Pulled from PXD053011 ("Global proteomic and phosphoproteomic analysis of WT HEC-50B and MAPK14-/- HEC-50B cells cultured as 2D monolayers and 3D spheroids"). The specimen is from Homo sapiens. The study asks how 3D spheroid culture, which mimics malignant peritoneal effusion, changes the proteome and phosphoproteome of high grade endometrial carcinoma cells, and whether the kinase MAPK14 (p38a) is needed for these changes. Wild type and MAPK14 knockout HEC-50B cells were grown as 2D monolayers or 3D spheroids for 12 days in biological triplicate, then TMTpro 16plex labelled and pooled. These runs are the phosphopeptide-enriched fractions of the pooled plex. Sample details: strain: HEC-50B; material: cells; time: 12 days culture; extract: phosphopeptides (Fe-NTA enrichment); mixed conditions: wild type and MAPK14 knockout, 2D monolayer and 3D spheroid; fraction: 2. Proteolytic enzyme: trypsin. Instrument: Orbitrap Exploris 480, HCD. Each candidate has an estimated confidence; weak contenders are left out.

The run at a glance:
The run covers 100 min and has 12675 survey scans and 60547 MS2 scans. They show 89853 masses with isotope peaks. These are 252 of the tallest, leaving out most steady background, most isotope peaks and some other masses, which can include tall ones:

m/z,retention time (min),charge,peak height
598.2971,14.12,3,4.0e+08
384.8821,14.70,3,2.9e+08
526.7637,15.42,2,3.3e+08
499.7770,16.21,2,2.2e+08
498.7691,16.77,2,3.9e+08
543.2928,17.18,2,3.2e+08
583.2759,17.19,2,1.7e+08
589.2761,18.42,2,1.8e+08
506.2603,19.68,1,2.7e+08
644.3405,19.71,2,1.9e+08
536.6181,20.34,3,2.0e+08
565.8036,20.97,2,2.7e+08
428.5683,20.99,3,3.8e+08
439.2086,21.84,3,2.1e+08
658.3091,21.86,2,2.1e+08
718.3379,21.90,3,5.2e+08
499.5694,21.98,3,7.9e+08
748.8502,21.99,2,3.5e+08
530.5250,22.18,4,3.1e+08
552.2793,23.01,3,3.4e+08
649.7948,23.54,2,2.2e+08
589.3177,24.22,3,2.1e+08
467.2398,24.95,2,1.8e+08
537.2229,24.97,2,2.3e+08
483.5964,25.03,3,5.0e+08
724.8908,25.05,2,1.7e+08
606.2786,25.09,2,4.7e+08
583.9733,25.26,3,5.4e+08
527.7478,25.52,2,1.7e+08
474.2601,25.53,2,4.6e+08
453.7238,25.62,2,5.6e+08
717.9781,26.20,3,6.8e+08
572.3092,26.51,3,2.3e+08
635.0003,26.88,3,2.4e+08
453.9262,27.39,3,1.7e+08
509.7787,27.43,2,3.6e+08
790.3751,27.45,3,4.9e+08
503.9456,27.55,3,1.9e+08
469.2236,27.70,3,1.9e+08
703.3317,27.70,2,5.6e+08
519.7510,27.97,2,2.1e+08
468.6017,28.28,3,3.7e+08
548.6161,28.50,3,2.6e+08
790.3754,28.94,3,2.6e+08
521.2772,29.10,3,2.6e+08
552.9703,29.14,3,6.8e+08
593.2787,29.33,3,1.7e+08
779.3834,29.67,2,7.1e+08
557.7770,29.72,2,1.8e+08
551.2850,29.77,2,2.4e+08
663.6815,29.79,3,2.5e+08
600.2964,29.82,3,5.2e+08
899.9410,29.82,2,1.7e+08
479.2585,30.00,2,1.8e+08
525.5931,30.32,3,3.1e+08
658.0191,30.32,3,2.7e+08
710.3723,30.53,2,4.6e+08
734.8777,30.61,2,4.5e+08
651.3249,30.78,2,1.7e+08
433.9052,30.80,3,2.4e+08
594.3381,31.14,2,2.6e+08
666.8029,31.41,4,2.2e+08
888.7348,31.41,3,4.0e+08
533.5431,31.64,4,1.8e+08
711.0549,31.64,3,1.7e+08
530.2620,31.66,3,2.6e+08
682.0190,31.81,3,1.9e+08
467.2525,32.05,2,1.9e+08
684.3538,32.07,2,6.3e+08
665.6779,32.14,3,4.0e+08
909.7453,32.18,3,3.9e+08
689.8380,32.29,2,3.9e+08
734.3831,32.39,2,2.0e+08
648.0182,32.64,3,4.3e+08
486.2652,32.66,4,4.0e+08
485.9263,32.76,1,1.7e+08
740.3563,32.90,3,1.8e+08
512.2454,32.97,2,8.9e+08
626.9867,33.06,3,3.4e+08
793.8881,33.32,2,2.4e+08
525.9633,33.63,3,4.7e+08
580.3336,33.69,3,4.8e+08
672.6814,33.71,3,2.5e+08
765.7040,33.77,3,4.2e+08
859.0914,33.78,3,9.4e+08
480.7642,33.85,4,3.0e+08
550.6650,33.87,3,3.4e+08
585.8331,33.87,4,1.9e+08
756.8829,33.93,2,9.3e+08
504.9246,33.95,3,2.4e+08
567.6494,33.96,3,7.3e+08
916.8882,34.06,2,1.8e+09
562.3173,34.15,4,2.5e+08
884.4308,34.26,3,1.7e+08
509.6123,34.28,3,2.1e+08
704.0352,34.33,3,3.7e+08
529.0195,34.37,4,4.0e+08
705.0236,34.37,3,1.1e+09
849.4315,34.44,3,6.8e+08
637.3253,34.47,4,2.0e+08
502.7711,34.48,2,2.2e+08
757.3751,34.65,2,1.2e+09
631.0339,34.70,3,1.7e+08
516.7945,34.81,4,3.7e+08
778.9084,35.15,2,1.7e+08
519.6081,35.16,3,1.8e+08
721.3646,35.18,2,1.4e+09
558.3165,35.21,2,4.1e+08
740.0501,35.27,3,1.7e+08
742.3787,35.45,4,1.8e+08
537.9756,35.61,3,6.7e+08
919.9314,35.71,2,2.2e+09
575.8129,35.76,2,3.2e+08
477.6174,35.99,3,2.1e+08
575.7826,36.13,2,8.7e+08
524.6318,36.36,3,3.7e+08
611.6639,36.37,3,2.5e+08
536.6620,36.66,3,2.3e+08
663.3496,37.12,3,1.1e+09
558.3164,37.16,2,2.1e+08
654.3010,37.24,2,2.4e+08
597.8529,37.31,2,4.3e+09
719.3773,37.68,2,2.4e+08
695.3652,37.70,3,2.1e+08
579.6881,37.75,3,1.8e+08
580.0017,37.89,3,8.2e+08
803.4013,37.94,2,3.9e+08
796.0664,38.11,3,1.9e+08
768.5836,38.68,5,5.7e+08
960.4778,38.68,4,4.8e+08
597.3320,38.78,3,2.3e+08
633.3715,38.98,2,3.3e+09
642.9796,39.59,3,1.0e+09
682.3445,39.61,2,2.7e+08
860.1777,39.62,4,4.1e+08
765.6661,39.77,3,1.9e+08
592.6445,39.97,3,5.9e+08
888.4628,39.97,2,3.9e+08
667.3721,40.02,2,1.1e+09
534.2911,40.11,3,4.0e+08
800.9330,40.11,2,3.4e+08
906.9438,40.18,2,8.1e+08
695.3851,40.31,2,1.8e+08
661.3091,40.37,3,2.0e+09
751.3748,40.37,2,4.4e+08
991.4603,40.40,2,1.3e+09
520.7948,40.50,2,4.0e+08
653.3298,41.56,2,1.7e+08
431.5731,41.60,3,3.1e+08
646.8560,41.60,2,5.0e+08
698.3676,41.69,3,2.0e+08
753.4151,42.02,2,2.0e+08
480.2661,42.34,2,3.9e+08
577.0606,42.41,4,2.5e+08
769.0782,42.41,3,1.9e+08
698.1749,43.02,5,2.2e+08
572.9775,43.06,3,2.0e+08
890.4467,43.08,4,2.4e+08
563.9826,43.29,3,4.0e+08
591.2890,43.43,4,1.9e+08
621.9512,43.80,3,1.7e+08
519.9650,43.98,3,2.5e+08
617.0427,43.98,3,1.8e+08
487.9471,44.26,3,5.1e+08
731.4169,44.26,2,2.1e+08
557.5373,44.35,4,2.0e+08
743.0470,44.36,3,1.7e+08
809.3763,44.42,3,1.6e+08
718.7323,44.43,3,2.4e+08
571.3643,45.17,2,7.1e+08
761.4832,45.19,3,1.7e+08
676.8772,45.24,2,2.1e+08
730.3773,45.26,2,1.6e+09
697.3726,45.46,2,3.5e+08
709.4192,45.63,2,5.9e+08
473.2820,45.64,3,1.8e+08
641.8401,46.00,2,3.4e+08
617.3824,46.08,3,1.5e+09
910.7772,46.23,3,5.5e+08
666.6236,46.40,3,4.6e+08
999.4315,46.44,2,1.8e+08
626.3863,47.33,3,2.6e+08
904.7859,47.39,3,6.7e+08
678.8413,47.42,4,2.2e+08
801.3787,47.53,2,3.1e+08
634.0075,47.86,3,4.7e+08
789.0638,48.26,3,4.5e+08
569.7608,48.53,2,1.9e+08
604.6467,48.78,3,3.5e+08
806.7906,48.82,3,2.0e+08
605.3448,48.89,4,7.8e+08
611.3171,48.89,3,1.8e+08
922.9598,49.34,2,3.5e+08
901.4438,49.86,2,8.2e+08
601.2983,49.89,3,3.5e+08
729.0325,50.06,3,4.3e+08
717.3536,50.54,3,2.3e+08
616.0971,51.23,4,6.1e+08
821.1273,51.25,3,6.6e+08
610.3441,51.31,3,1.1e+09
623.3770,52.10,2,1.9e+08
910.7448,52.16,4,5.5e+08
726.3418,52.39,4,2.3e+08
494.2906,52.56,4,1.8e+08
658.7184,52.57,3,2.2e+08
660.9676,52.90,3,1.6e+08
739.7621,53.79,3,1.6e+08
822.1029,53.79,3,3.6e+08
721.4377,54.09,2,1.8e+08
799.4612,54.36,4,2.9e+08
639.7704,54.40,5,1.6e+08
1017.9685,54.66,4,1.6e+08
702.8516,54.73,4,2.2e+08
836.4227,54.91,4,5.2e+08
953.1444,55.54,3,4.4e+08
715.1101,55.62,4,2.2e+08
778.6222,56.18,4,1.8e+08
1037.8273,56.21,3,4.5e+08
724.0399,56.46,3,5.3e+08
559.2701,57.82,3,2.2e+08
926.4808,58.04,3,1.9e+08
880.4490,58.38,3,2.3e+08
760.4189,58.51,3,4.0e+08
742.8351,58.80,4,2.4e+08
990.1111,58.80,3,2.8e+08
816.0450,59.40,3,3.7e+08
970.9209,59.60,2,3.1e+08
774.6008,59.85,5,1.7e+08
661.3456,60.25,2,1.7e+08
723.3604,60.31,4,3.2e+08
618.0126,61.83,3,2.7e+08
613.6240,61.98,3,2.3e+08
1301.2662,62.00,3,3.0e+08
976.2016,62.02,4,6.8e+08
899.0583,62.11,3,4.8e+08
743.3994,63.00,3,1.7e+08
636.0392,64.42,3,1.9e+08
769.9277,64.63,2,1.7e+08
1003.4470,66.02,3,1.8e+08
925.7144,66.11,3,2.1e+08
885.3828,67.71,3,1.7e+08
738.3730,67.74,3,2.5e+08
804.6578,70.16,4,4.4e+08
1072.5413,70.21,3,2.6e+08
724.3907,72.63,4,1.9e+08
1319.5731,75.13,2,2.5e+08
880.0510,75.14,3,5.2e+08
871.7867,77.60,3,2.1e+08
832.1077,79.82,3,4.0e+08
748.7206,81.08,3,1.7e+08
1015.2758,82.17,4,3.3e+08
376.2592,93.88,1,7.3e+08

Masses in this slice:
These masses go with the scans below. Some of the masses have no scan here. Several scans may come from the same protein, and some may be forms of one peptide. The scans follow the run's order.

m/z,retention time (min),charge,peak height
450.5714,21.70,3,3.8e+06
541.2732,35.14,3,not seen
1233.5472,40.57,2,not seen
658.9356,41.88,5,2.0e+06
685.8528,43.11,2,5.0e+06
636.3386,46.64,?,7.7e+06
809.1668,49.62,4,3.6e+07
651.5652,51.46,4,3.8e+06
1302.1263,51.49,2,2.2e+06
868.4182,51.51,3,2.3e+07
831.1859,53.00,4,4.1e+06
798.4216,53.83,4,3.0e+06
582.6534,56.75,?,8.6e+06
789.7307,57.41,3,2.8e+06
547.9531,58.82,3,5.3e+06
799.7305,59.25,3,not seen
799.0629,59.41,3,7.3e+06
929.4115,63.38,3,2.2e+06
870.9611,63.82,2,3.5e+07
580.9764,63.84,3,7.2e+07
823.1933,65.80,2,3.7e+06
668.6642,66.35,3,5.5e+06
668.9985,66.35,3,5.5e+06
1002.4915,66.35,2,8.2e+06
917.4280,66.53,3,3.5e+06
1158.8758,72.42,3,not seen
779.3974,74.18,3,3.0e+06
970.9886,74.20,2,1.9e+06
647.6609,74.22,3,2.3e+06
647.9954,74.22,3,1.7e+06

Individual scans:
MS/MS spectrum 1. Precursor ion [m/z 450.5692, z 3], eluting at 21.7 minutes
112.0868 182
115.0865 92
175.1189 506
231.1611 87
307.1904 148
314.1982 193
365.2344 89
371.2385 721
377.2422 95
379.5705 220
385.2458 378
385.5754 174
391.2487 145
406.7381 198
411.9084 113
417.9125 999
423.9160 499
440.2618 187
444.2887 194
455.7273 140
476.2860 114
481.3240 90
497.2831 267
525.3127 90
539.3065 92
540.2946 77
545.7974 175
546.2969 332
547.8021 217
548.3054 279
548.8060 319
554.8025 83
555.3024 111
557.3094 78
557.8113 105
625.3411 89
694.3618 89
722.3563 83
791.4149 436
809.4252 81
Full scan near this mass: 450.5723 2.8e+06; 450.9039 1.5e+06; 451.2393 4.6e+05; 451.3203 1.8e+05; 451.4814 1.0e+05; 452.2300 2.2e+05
Annotated peaks:
175.1189 y1 +R
440.2618 y4 +PPA
497.2831 y5 +G
625.3411 y6 +Q
231.1611 b1++ +(+304.21)-R
455.7273 b5++
694.3618 y7-H3PO4
791.4149 y8-H3PO4
314.1982 b3-H3PO4++
406.7381 b5-H3PO4++
539.3065 b8-H3PO4++
417.9125 precursor-H3PO4+++
112.0868 imm. R-NH3
Proposed peptides:
1) (+304.21)-RPS(+79.97)QGPPAR [90%]
From: 182 kDa tankyrase-1-binding protein (TNKS1BP1, Q9C0C2)

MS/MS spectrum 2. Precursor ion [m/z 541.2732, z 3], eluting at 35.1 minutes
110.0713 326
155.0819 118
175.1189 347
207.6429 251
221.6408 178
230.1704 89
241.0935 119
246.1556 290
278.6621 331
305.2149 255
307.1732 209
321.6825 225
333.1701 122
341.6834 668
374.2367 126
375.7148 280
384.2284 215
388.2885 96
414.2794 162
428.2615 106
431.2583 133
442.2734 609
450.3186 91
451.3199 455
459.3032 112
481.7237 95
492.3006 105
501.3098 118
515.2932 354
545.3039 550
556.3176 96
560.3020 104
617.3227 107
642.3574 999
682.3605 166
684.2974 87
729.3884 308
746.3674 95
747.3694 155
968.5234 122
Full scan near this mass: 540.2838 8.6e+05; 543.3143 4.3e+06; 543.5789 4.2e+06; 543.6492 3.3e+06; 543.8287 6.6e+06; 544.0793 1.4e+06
Annotated peaks:
175.1189 y1 +R
246.1556 y2 +A
545.3039 y5 +GLE
642.3574 y6 +P
321.6825 y6++
729.3884 y7 +S
442.2734 b1 +(+304.21)-H
221.6408 b1++
556.3176 b2 +N
278.6621 b2++
307.1732 b3++ +G
968.5234 y10-H3PO4
682.3605 b4-H3PO4
341.6834 b4-H3PO4++
481.7237 b6-H2O++
414.2794 a1
155.0819 int PG
110.0713 imm. H
305.2149 cleaved tag
Proposed peptides:
1) (+304.21)-HNGS(+79.97)LSPGLEAR [98%]
From: 182 kDa tankyrase-1-binding protein (TNKS1BP1, Q9C0C2)

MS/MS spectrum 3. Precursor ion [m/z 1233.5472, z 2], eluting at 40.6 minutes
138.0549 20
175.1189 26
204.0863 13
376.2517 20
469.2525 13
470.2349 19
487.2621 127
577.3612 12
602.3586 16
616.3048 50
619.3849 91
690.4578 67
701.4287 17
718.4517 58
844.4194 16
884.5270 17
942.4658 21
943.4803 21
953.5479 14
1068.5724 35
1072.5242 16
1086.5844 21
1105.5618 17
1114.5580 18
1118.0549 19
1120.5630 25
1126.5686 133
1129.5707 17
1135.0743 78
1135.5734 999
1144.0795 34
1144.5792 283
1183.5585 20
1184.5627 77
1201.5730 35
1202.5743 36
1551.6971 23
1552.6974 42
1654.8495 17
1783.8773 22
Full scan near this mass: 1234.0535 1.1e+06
Annotated peaks:
175.1189 y1 +R
487.2621 y4 +PQS
616.3048 y5 +E
844.4194 y7 +VE
943.4803 y8 +V
1072.5242 y9 +E
1201.5730 y10 +E
376.2517 b1 +(+304.21)-A
619.3849 b3 +SR
718.4517 b4 +V
469.2525 y4-H2O
470.2349 y4-NH3
1183.5585 y10-H2O
602.3586 b3-NH3
701.4287 b4-NH3
884.5270 b6-H3PO4
690.4578 a4
1184.5627 y10-H2O M+1
1202.5743 y10 M+1
Proposed peptides:
1) (+304.21)-ASRVPS(+79.97)S(+79.97)DEEVVEEPQSR at M+1 [99%]
From: 182 kDa tankyrase-1-binding protein (TNKS1BP1, Q9C0C2)

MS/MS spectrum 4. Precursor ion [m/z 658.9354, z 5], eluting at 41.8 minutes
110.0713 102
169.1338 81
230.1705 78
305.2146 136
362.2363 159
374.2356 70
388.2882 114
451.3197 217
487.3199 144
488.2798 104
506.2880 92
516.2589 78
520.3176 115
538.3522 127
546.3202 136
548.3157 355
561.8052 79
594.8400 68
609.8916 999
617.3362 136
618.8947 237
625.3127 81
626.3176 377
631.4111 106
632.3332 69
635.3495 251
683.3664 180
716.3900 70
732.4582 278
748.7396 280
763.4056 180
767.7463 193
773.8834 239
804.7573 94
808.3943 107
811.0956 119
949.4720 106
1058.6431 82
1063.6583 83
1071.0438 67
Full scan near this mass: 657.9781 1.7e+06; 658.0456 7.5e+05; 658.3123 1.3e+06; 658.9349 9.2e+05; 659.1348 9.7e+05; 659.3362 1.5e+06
Annotated peaks:
451.3197 y1 +K(+304.21)
538.3522 y2 +S
625.3127 y7++
773.8834 y10++ +PAE
516.2589 y10+++
362.2363 b1 +(+304.21)-G
548.3157 b2 +W
635.3495 b3 +S
763.4056 b4 +Q
949.4720 b6 +EG
808.3943 y11-H3PO4++
617.3362 b3-H2O
520.3176 a2
110.0713 imm. H
305.2146 cleaved tag
Proposed peptides:
1) (+304.21)-GWSQEGPVK(+304.21)S(+79.97)PAEC(+57.02)REEHSK(+304.21) [99%]
From: 182 kDa tankyrase-1-binding protein (TNKS1BP1, Q9C0C2)

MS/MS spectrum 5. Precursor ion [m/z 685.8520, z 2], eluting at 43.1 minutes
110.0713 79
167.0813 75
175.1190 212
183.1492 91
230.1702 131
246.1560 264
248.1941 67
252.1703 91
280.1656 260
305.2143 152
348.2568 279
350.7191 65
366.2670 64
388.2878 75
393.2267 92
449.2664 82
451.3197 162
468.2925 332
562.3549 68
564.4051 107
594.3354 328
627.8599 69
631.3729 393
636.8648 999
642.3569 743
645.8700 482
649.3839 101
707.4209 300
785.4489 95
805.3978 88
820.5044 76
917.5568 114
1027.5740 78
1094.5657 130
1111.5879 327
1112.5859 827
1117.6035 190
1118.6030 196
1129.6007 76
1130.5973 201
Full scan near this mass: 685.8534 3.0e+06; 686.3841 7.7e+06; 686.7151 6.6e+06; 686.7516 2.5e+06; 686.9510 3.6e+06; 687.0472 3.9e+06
Compared with scan 2, this peptide measures about 251.11 Da lighter. Recurring here: scan 2's y1, y2 and y6.
Annotated peaks:
175.1190 y1 +R
246.1560 y2 +A
642.3569 y6
449.2664 b2 +(+304.21)-GS
562.3549 b3 +L
631.3729 b4-H3PO4
785.4489 b6-H3PO4
1027.5740 b8-H3PO4
636.8648 precursor-H3PO4++
305.2143 cleaved tag
Proposed peptides:
1) (+304.21)-GSLS(+79.97)PGLEAR [99%]
From: 182 kDa tankyrase-1-binding protein (TNKS1BP1, Q9C0C2)

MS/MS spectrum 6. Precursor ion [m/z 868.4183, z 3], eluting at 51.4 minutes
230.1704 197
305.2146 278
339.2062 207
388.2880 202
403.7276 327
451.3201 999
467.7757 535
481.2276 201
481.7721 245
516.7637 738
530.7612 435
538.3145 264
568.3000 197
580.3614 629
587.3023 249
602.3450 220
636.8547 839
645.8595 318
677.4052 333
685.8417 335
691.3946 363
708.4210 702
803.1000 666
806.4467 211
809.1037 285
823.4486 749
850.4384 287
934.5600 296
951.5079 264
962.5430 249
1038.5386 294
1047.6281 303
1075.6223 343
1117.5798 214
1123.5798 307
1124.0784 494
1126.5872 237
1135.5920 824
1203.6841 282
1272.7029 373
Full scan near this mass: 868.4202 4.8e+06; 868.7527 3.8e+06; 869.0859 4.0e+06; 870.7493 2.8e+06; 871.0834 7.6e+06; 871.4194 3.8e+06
Annotated peaks:
451.3201 y1 +K(+304.21)
580.3614 y2 +E
708.4210 y3 +Q
823.4486 y4 +D
951.5079 y5 +Q
1038.5386 y6 +S
1135.5920 y7 +P
568.3000 y7++
481.2276 b5++
530.7612 b6++ +V
587.3023 b7++ +L
691.3946 y3-NH3
1117.5798 y7-H2O
677.4052 b3-H3PO4
339.2062 b3-H3PO4++
806.4467 b4-H3PO4
403.7276 b4-H3PO4++
962.5430 b6-H3PO4
481.7721 b6-H3PO4++
1075.6223 b7-H3PO4
538.3145 b7-H3PO4++
1203.6841 b8-H3PO4
602.3450 b8-H3PO4++
685.8417 b9-H3PO4++
305.2146 cleaved tag
Proposed peptides:
1) (+304.21)-RFS(+79.97)EGVLQS(+79.97)PSQDQEK(+304.21) [99%]
From: 182 kDa tankyrase-1-binding protein (TNKS1BP1, Q9C0C2)

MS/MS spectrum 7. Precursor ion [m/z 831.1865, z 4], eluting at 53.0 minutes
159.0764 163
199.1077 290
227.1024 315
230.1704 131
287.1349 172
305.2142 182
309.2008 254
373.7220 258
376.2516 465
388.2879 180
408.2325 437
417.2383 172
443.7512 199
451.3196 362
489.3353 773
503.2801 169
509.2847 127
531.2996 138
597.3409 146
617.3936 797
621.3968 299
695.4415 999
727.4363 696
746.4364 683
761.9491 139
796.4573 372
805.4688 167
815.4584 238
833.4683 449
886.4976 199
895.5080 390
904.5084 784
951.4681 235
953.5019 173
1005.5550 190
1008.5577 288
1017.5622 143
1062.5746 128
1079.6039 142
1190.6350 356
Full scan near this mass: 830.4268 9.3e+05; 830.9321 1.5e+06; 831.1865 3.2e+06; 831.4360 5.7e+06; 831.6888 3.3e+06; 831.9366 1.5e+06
Annotated peaks:
451.3196 y1 +K(+304.21)
695.4415 y3 +PF
621.3968 y5++ +NK(+304.21)
727.4363 y7++ +PD
953.5019 y11++
376.2516 b1 +(+304.21)-A
489.3353 b2 +L
617.3936 b3 +Q
746.4364 b4 +E
833.4683 b5 +S
904.5084 b6 +A
1005.5550 b7 +T
1062.5746 b8 +G
1190.6350 b9 +Q
761.9491 y8-H3PO4++
805.4688 y9-H3PO4++
1017.5622 y13-H3PO4++
815.4584 b5-H2O
886.4976 b6-H2O
159.0764 int SA
199.1077 int PT
227.1024 int PE
287.1349 int TGQ
305.2142 cleaved tag
Proposed peptides:
1) (+304.21)-ALQESATGQPEPTSS(+79.97)PDNK(+304.21)PFK(+304.21) [95%]
From: Zinc finger homeobox protein 3 (ZFHX3, Q15911)

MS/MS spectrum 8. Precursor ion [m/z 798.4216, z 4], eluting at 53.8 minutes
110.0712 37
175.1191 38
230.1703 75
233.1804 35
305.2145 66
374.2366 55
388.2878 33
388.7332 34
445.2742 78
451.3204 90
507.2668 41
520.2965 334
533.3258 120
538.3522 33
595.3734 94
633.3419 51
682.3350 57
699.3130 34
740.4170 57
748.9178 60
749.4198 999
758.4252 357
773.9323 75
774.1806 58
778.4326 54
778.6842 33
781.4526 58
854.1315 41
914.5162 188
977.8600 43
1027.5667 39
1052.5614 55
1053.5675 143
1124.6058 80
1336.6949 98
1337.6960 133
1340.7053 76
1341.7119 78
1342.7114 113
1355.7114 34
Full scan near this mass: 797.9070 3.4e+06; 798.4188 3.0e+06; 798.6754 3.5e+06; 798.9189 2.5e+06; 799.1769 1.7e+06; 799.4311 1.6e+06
Annotated peaks:
451.3204 y1 +K(+304.21)
538.3522 y2 +S
595.3734 y3 +G
781.4526 y4 +W
914.5162 y10++
1027.5667 y12++ +PE
533.3258 b2 +(+304.21)-ID
388.7332 b4++ +SR
682.3350 b9++
520.2965 b7-H3PO4++
633.3419 b9-H3PO4++
773.9323 precursor-H3PO4++++
305.2145 cleaved tag
774.1806 precursor-H3PO4++++ M+1
Proposed peptides:
1) (+304.21)-IDSRPPS(+79.97)PEPPK(+304.21)QEYWGSK(+304.21) [90%]
From: Zinc finger homeobox protein 3 (ZFHX3, Q15911)

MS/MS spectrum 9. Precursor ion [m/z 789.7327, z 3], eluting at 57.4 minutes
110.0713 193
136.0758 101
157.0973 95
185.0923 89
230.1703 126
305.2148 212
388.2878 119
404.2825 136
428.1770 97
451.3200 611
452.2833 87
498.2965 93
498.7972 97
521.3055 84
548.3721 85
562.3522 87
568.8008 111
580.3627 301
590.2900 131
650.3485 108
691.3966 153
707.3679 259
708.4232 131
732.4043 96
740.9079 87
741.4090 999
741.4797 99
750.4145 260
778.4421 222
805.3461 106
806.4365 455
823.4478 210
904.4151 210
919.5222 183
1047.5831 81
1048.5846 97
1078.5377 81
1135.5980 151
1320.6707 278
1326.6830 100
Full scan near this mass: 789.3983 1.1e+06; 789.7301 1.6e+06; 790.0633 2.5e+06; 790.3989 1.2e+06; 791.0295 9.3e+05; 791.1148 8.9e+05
Against scan 6, the neutral mass is about 236.06 Da lighter. Recurring here: that scan's y1, y2, y3, y4 and y7.
Annotated peaks:
451.3200 y1 +K(+304.21)
580.3627 y2 +E
708.4232 y3 +Q
823.4478 y4 +D
1135.5980 y7 +PSQ
452.2833 b1 +(+304.21)-F
805.3461 b4 +S(+79.97)EG
904.4151 b5 +V
562.3522 y2-H2O
691.3966 y3-NH3
521.3055 b2-H3PO4
650.3485 b3-H3PO4
707.3679 b4-H3PO4
806.4365 b5-H3PO4
919.5222 b6-H3PO4
1047.5831 b7-H3PO4
157.0973 int GV
185.0923 int SP
428.1770 int PSQD
305.2148 cleaved tag
1048.5846 b7-H3PO4 M+1
Proposed peptides:
1) (+304.21)-FS(+79.97)EGVLQSPSQDQEK(+304.21) [99%]
From: 182 kDa tankyrase-1-binding protein (TNKS1BP1, Q9C0C2)

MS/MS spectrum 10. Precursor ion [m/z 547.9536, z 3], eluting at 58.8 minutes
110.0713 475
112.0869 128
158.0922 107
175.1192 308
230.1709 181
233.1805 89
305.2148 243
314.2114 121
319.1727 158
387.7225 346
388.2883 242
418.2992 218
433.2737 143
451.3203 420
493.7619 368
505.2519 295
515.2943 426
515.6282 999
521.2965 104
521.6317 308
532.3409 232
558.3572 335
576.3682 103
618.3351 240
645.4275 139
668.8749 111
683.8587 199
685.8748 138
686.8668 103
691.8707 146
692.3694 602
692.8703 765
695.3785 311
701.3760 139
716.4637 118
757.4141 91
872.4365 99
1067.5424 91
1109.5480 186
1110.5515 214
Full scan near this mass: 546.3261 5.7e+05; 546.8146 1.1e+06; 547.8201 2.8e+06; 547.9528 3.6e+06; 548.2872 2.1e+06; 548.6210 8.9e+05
Annotated peaks:
175.1192 y1 +R
319.1727 y3 +GS
505.2519 y4 +W
618.3351 y5 +L
387.7225 y6++ +R
493.7619 y8++ +PD
418.2992 b1 +(+304.21)-L
158.0922 y1-NH3
757.4141 y6-NH3
872.4365 y7-NH3
558.3572 b3-H3PO4
515.2943 precursor-H3PO4+++
112.0869 imm. R-NH3
305.2148 cleaved tag
Proposed peptides:
1) (+304.21)-LAS(+79.97)PDRLWGSR [99%]
From: 182 kDa tankyrase-1-binding protein (TNKS1BP1, Q9C0C2)

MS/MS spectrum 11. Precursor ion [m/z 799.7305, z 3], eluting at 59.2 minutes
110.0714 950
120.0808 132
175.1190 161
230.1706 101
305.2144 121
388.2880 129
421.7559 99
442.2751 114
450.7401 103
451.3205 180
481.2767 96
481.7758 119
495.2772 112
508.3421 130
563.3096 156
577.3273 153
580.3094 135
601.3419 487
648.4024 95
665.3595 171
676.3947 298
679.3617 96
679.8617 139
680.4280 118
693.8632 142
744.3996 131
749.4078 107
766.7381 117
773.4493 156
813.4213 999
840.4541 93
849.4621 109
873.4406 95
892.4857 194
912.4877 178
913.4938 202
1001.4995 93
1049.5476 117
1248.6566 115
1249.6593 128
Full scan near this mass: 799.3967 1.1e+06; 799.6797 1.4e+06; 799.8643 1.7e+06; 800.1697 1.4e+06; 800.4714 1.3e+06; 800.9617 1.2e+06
Annotated peaks:
175.1190 y1 +R
601.3419 y6
813.4213 y8 +PD
912.4877 y9 +V
1049.5476 y10 +H
563.3096 b4
676.3947 b5 +L
892.4857 b7-H3PO4
1248.6566 b11-H3PO4
648.4024 a5
110.0714 imm. H
120.0808 imm. F
305.2144 cleaved tag
913.4938 y9 M+1
1249.6593 b11-H3PO4 M+1
Proposed peptides:
1) (+304.21)-GSGGLFS(+79.97)PSTAHVPDGALGQR at M+2 [85%]
2) something else [15%]
From: 182 kDa tankyrase-1-binding protein (TNKS1BP1, Q9C0C2)

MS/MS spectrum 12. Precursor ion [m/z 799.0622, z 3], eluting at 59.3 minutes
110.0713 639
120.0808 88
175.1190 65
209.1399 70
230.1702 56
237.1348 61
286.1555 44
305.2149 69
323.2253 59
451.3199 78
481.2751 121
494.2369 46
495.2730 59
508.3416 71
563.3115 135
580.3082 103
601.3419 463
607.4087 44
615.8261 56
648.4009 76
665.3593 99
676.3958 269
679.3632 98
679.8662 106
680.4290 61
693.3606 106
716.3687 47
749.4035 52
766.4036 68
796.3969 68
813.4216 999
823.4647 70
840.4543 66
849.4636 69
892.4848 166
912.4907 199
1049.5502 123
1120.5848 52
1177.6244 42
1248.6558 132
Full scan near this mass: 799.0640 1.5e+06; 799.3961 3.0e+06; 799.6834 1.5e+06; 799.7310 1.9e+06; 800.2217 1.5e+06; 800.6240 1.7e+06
Annotated peaks:
175.1190 y1 +R
601.3419 y6
716.3687 y7 +D
813.4216 y8 +P
912.4907 y9 +V
1049.5502 y10 +H
1120.5848 y11 +A
563.3115 b4
676.3958 b5 +L
823.4647 b6 +F
796.3969 y8-NH3
892.4848 b7-H3PO4
1177.6244 b10-H3PO4
1248.6558 b11-H3PO4
693.3606 b12-H3PO4++
648.4009 a5
766.4036 precursor-H3PO4+++
209.1399 int HV-CO
237.1348 int HV
494.2369 int PSTAH
110.0713 imm. H
120.0808 imm. F
305.2149 cleaved tag
Proposed peptides:
1) (+304.21)-GSGGLFS(+79.97)PSTAHVPDGALGQR [95%]
From: 182 kDa tankyrase-1-binding protein (TNKS1BP1, Q9C0C2)

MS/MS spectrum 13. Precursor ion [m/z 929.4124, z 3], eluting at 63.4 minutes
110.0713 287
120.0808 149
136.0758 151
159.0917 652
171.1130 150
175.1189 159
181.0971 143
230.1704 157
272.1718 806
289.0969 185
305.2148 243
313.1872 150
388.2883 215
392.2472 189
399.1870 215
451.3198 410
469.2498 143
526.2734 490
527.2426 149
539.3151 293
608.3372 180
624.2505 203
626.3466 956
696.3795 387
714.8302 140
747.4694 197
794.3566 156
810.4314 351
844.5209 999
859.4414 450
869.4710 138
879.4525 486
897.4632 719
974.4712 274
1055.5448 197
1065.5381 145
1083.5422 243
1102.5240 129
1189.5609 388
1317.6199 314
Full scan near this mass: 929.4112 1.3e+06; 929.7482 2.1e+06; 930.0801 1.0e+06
Annotated peaks:
175.1189 y1 +R
272.1718 y2 +P
624.2505 y6
794.3566 y8 +GL
392.2472 b1 +(+304.21)-S
539.3151 b2 +F
626.3466 b3 +S
810.4314 b5 +PS
897.4632 b6 +S
1083.5422 b7 +W
469.2498 y5-H3PO4
526.2734 y6-H3PO4
696.3795 y8-H3PO4
859.4414 y9-H3PO4
974.4712 y10-H3PO4
1102.5240 y11-H3PO4
1189.5609 y12-H3PO4
1317.6199 y14-H3PO4
608.3372 b3-H2O
879.4525 b6-H2O
1065.5381 b7-H2O
869.4710 a6
1055.5448 a7
171.1130 int GL
289.0969 int C(+57.02)Q
120.0808 imm. F
136.0758 imm. Y
159.0917 imm. W
305.2148 cleaved tag
Proposed peptides:
1) (+304.21)-SFSPSSWC(+57.02)QGASQDYGLGGAS(+79.97)PR [99%]
From: 182 kDa tankyrase-1-binding protein (TNKS1BP1, Q9C0C2)

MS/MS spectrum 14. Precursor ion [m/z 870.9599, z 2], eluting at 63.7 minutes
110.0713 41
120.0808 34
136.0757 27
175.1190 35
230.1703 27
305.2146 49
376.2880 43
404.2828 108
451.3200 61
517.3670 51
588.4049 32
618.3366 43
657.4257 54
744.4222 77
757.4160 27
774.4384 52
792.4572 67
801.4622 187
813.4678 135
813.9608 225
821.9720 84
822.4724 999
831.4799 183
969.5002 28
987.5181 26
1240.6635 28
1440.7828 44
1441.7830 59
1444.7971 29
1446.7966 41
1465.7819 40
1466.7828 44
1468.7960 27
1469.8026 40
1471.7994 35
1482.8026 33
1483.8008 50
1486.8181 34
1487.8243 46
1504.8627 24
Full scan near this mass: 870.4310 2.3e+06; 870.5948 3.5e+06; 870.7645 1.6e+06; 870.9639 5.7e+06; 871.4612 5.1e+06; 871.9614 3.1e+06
Against scan 10, the neutral mass is about 99.07 Da heavier. The peaks in common include that scan's y1 and y5. Shifted by that mass: that scan's b1 to 517.3670 (b2 here).
Annotated peaks:
175.1190 y1 +R
618.3366 y5
774.4384 y6 +R
404.2828 b1 +(+304.21)-V
517.3670 b2 +L
588.4049 b3 +A
757.4160 y6-NH3
657.4257 b4-H3PO4
376.2880 a1
821.9720 precursor-H3PO4++
305.2146 cleaved tag
Proposed peptides:
1) (+304.21)-VLAS(+79.97)PDRLWGSR [99%]
From: 182 kDa tankyrase-1-binding protein (TNKS1BP1, Q9C0C2)

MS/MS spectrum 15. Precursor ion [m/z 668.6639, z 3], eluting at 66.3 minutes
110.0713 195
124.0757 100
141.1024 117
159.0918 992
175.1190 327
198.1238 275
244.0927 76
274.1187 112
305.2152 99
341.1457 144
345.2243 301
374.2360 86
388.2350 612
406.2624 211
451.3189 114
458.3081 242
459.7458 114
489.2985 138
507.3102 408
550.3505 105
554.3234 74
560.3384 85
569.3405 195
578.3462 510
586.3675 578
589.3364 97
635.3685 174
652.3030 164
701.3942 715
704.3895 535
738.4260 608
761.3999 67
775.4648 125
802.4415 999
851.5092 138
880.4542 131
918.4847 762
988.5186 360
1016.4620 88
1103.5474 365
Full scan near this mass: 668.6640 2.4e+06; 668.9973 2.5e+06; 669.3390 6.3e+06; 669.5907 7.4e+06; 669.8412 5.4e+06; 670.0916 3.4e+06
Annotated peaks:
175.1190 y1 +R
345.2243 y3 +GL
458.3081 y4 +L
586.3675 y5 +Q
701.3942 y6 +D
802.4415 y7 +T
988.5186 y8 +W
1103.5474 y9 +D
406.2624 b1 +(+304.21)-T
507.3102 b2 +T
578.3462 b3 +A
635.3685 b4 +G
1016.4620 b7 +S(+79.97)VD
569.3405 y5-NH3
489.2985 b2-H2O
560.3384 b3-H2O
704.3895 b5-H3PO4
918.4847 b7-H3PO4
550.3505 a3
244.0927 int DQ
159.0918 imm. W
305.2152 cleaved tag
Proposed peptides:
1) (+304.21)-TTAGS(+79.97)VDWTDQLGLR [99%]
From: 182 kDa tankyrase-1-binding protein (TNKS1BP1, Q9C0C2)

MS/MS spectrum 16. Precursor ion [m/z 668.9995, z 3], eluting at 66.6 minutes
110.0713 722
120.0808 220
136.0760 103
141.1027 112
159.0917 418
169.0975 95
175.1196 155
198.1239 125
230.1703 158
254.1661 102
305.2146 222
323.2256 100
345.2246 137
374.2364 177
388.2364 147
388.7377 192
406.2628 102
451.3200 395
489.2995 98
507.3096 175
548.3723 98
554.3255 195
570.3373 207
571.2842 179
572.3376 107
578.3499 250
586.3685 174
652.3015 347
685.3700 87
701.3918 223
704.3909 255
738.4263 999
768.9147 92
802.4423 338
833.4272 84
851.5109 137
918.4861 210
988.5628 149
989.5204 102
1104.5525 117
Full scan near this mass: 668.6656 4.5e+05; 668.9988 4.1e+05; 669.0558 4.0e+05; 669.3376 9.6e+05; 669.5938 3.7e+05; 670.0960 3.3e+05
Annotated peaks:
175.1196 y1 +R
345.2246 y3 +GL
586.3685 y5 +QL
701.3918 y6 +D
802.4423 y7 +T
406.2628 b1 +(+304.21)-T
507.3096 b2 +T
578.3499 b3 +A
489.2995 b2-H2O
704.3909 b5-H3PO4
918.4861 b7-H3PO4
159.0917 imm. W
305.2146 cleaved tag
Proposed peptides:
1) (+304.21)-TTAGS(+79.97)VDWTDQLGLR at M+1 [99%]
From: 182 kDa tankyrase-1-binding protein (TNKS1BP1, Q9C0C2)

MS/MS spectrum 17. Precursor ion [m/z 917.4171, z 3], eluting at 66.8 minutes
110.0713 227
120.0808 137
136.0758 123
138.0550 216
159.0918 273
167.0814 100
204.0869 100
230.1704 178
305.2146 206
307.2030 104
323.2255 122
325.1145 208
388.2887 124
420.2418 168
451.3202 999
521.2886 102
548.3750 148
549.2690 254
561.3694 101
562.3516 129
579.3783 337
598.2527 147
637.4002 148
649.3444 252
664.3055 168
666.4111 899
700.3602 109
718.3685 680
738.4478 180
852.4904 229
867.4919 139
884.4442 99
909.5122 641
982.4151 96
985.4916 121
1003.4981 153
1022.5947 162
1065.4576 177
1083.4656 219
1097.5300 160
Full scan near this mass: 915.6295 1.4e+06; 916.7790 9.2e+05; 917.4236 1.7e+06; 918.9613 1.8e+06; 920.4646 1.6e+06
Annotated peaks:
451.3202 y1 +K(+304.21)
579.3783 y2 +Q
666.4111 y3 +S
852.4904 y4 +W
909.5122 y5 +G
1022.5947 y6 +L
420.2418 b1 +(+304.21)-D
521.2886 b2 +T
649.3444 b3 +Q
561.3694 y2-H2O
562.3516 y2-NH3
718.3685 b4-H3PO4
982.4151 b6-H2O
1003.4981 b7-H3PO4
1083.4656 b7-H2O
159.0918 imm. W
305.2146 cleaved tag
Proposed peptides:
1) (+304.21)-DTQS(+79.97)PSTC(+57.02)S(+79.97)EGLLGWSQK(+304.21) at M+1 [45%]
2) (+304.21)-DTQS(+79.97)PS(+79.97)TC(+57.02)SEGLLGWSQK(+304.21) at M+1 [45%]
3) (+304.21)-DTQS(+79.97)PST(+79.97)C(+57.02)SEGLLGWSQK(+304.21) at M+1 [5%]
From: 182 kDa tankyrase-1-binding protein (TNKS1BP1, Q9C0C2)

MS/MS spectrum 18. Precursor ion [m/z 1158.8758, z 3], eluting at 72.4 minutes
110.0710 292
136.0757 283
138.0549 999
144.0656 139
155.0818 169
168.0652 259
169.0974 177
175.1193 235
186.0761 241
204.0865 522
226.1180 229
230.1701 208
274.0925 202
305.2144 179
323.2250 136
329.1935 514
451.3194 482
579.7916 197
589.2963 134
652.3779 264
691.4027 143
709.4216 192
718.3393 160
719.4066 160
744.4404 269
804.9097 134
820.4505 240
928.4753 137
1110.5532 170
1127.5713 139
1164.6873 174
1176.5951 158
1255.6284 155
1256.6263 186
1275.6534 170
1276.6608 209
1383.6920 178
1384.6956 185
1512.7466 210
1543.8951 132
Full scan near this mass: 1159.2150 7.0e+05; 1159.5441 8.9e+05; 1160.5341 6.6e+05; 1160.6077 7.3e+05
Annotated peaks:
175.1193 y1 +R
329.1935 y3 +PG
928.4753 y8
1127.5713 y10 +AQ
1255.6284 y12 +GA
1383.6920 y14 +GA
1176.5951 y24++
652.3779 y6-H2O
1110.5532 y10-NH3
305.2144 cleaved tag
1256.6263 y12 M+1
1384.6956 y14 M+1
Proposed peptides:
1) (+304.21)-RES(+79.97)AAS(+79.97)GLGGLLEEEGAGAGAAQEEVLEPGR [60%]
2) something else [40%]
From: 182 kDa tankyrase-1-binding protein (TNKS1BP1, Q9C0C2), if the peptide is right

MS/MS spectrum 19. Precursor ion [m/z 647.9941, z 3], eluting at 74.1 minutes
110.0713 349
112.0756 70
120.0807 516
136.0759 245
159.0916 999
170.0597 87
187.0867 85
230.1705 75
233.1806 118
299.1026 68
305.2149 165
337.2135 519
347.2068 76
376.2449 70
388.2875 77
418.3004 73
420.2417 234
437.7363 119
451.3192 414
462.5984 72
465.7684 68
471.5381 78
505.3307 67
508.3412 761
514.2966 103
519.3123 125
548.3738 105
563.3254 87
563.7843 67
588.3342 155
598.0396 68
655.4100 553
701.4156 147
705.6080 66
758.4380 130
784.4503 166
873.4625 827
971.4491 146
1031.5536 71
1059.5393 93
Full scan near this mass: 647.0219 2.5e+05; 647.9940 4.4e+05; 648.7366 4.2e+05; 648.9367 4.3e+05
Annotated peaks:
451.3192 y1 +K(+304.21)
508.3412 y2 +G
655.4100 y3 +F
784.4503 y4 +E
420.2417 b1 +(+304.21)-D
519.3123 b2 +V
971.4491 b6
588.3342 b3-H3PO4
701.4156 b4-H3PO4
758.4380 b5-H3PO4
873.4625 b6-H3PO4
1059.5393 b7-H3PO4
120.0807 imm. F
159.0916 imm. W
305.2149 cleaved tag
Proposed peptides:
1) (+304.21)-DVS(+79.97)LGDWEFGK(+304.21) at M+1 [99%]
From: 182 kDa tankyrase-1-binding protein (TNKS1BP1, Q9C0C2)

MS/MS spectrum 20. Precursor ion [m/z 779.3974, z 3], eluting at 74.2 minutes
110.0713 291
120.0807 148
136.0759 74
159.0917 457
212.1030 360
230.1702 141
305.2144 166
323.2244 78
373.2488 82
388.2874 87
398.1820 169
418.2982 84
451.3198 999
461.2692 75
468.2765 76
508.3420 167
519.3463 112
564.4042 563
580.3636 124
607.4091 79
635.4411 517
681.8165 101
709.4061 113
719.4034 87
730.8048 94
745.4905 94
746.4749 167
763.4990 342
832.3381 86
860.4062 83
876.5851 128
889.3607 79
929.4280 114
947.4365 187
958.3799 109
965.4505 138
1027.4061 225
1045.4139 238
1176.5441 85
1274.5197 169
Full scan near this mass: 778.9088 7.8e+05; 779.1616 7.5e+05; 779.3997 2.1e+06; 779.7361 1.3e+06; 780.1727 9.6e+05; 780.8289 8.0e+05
Annotated peaks:
451.3198 y1 +K(+304.21)
564.4042 y2 +L
635.4411 y3 +A
763.4990 y4 +Q
876.5851 y5 +L
832.3381 b5
889.3607 b6 +G
1274.5197 b10
745.4905 y4-H2O
746.4749 y4-NH3
461.2692 b2-H3PO4
958.3799 b7-H2O
965.4505 b8-H3PO4
1045.4139 b8-H2O
1176.5441 b10-H3PO4
212.1030 int PN
398.1820 int PNW
159.0917 imm. W
305.2144 cleaved tag
Proposed peptides:
1) (+304.21)-SS(+79.97)GSEGSSPNWLQALK(+304.21) [35%]
2) (+304.21)-S(+79.97)SGSEGSSPNWLQALK(+304.21) [35%]
3) (+304.21)-SSGS(+79.97)EGSSPNWLQALK(+304.21) [25%]
From: 182 kDa tankyrase-1-binding protein (TNKS1BP1, Q9C0C2)

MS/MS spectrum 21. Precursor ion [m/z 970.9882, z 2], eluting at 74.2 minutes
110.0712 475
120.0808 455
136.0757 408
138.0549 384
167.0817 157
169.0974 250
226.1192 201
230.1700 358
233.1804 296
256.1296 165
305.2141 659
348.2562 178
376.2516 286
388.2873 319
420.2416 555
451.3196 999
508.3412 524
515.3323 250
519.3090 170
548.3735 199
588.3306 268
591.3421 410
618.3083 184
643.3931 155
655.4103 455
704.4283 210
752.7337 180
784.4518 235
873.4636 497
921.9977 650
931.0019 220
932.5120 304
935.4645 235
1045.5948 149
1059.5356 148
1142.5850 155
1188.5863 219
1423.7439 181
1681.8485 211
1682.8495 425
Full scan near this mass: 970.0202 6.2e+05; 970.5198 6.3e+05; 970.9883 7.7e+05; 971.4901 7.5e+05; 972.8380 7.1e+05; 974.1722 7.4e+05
Annotated peaks:
451.3196 y1 +K(+304.21)
508.3412 y2 +G
655.4103 y3 +F
784.4518 y4 +E
1142.5850 y7 +GDW
420.2416 b1 +(+304.21)-D
519.3090 b2 +V
1423.7439 y10-H3PO4
588.3306 b3-H3PO4
873.4636 b6-H3PO4
1059.5356 b7-H3PO4
1188.5863 b8-H3PO4
921.9977 precursor-H3PO4++
120.0808 imm. F
305.2141 cleaved tag
Proposed peptides:
1) (+304.21)-DVS(+79.97)LGDWEFGK(+304.21) [99%]
From: 182 kDa tankyrase-1-binding protein (TNKS1BP1, Q9C0C2)

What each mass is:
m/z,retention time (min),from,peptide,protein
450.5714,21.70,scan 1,(+304.21)-RPS(+79.97)QGPPAR,TNKS1BP1
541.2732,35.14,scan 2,(+304.21)-HNGS(+79.97)LSPGLEAR,TNKS1BP1
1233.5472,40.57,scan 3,(+304.21)-ASRVPS(+79.97)S(+79.97)DEEVVEEPQSR at M+1,TNKS1BP1
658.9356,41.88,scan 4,(+304.21)-GWSQEGPVK(+304.21)S(+79.97)PAEC(+57.02)REEHSK(+304.21),TNKS1BP1
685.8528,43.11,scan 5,(+304.21)-GSLS(+79.97)PGLEAR,TNKS1BP1
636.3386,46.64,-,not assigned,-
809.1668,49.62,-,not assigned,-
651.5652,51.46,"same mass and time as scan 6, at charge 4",(+304.21)-RFS(+79.97)EGVLQS(+79.97)PSQDQEK(+304.21),TNKS1BP1
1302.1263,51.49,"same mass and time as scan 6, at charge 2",(+304.21)-RFS(+79.97)EGVLQS(+79.97)PSQDQEK(+304.21),TNKS1BP1
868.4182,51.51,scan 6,(+304.21)-RFS(+79.97)EGVLQS(+79.97)PSQDQEK(+304.21),TNKS1BP1
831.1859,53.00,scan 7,(+304.21)-ALQESATGQPEPTSS(+79.97)PDNK(+304.21)PFK(+304.21),ZFHX3
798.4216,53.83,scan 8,(+304.21)-IDSRPPS(+79.97)PEPPK(+304.21)QEYWGSK(+304.21),ZFHX3
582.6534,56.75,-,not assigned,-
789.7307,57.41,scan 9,(+304.21)-FS(+79.97)EGVLQSPSQDQEK(+304.21),TNKS1BP1
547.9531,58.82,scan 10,(+304.21)-LAS(+79.97)PDRLWGSR,TNKS1BP1
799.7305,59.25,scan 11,(+304.21)-GSGGLFS(+79.97)PSTAHVPDGALGQR at M+2,TNKS1BP1
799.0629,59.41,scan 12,(+304.21)-GSGGLFS(+79.97)PSTAHVPDGALGQR,TNKS1BP1
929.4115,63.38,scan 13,(+304.21)-SFSPSSWC(+57.02)QGASQDYGLGGAS(+79.97)PR,TNKS1BP1
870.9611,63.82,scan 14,(+304.21)-VLAS(+79.97)PDRLWGSR,TNKS1BP1
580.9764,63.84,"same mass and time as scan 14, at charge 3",(+304.21)-VLAS(+79.97)PDRLWGSR,TNKS1BP1
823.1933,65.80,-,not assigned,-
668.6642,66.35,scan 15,(+304.21)-TTAGS(+79.97)VDWTDQLGLR,TNKS1BP1
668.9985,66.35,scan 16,(+304.21)-TTAGS(+79.97)VDWTDQLGLR at M+1,TNKS1BP1
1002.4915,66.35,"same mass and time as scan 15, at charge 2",(+304.21)-TTAGS(+79.97)VDWTDQLGLR,TNKS1BP1
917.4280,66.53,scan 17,(+304.21)-DTQS(+79.97)PSTC(+57.02)S(+79.97)EGLLGWSQK(+304.21) at M+1 (site uncertain),TNKS1BP1
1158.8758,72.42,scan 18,(+304.21)-RES(+79.97)AAS(+79.97)GLGGLLEEEGAGAGAAQEEVLEPGR (uncertain),"TNKS1BP1, if the peptide is right"
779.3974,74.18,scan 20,(+304.21)-SS(+79.97)GSEGSSPNWLQALK(+304.21) (site uncertain),TNKS1BP1
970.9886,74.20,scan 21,(+304.21)-DVS(+79.97)LGDWEFGK(+304.21),TNKS1BP1
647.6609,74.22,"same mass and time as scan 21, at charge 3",(+304.21)-DVS(+79.97)LGDWEFGK(+304.21),TNKS1BP1
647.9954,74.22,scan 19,(+304.21)-DVS(+79.97)LGDWEFGK(+304.21) at M+1,TNKS1BP1

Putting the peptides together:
- Scans 1, 2, 3, 4, 5, 6, 9, 10, 11, 12, 13, 14, 15, 16, 17, 19, 20 and 21: 15 peptides of 182 kDa tankyrase-1-binding protein (TNKS1BP1, Q9C0C2). These scans cover residues 175-186, 219-238, 427-442, 709-726, 742-764, 880-890, 1023-1043, 1154-1168, 1380-1391, 1543-1551, 1615-1632 and 1708-1723 of its 1729 residues. Scan 18 may belong here too.
- Scans 7 and 8: 2 peptides of Zinc finger homeobox protein 3 (ZFHX3, Q15911). These scans cover residues 1576-1597 and 2224-2242 of its 3703 residues.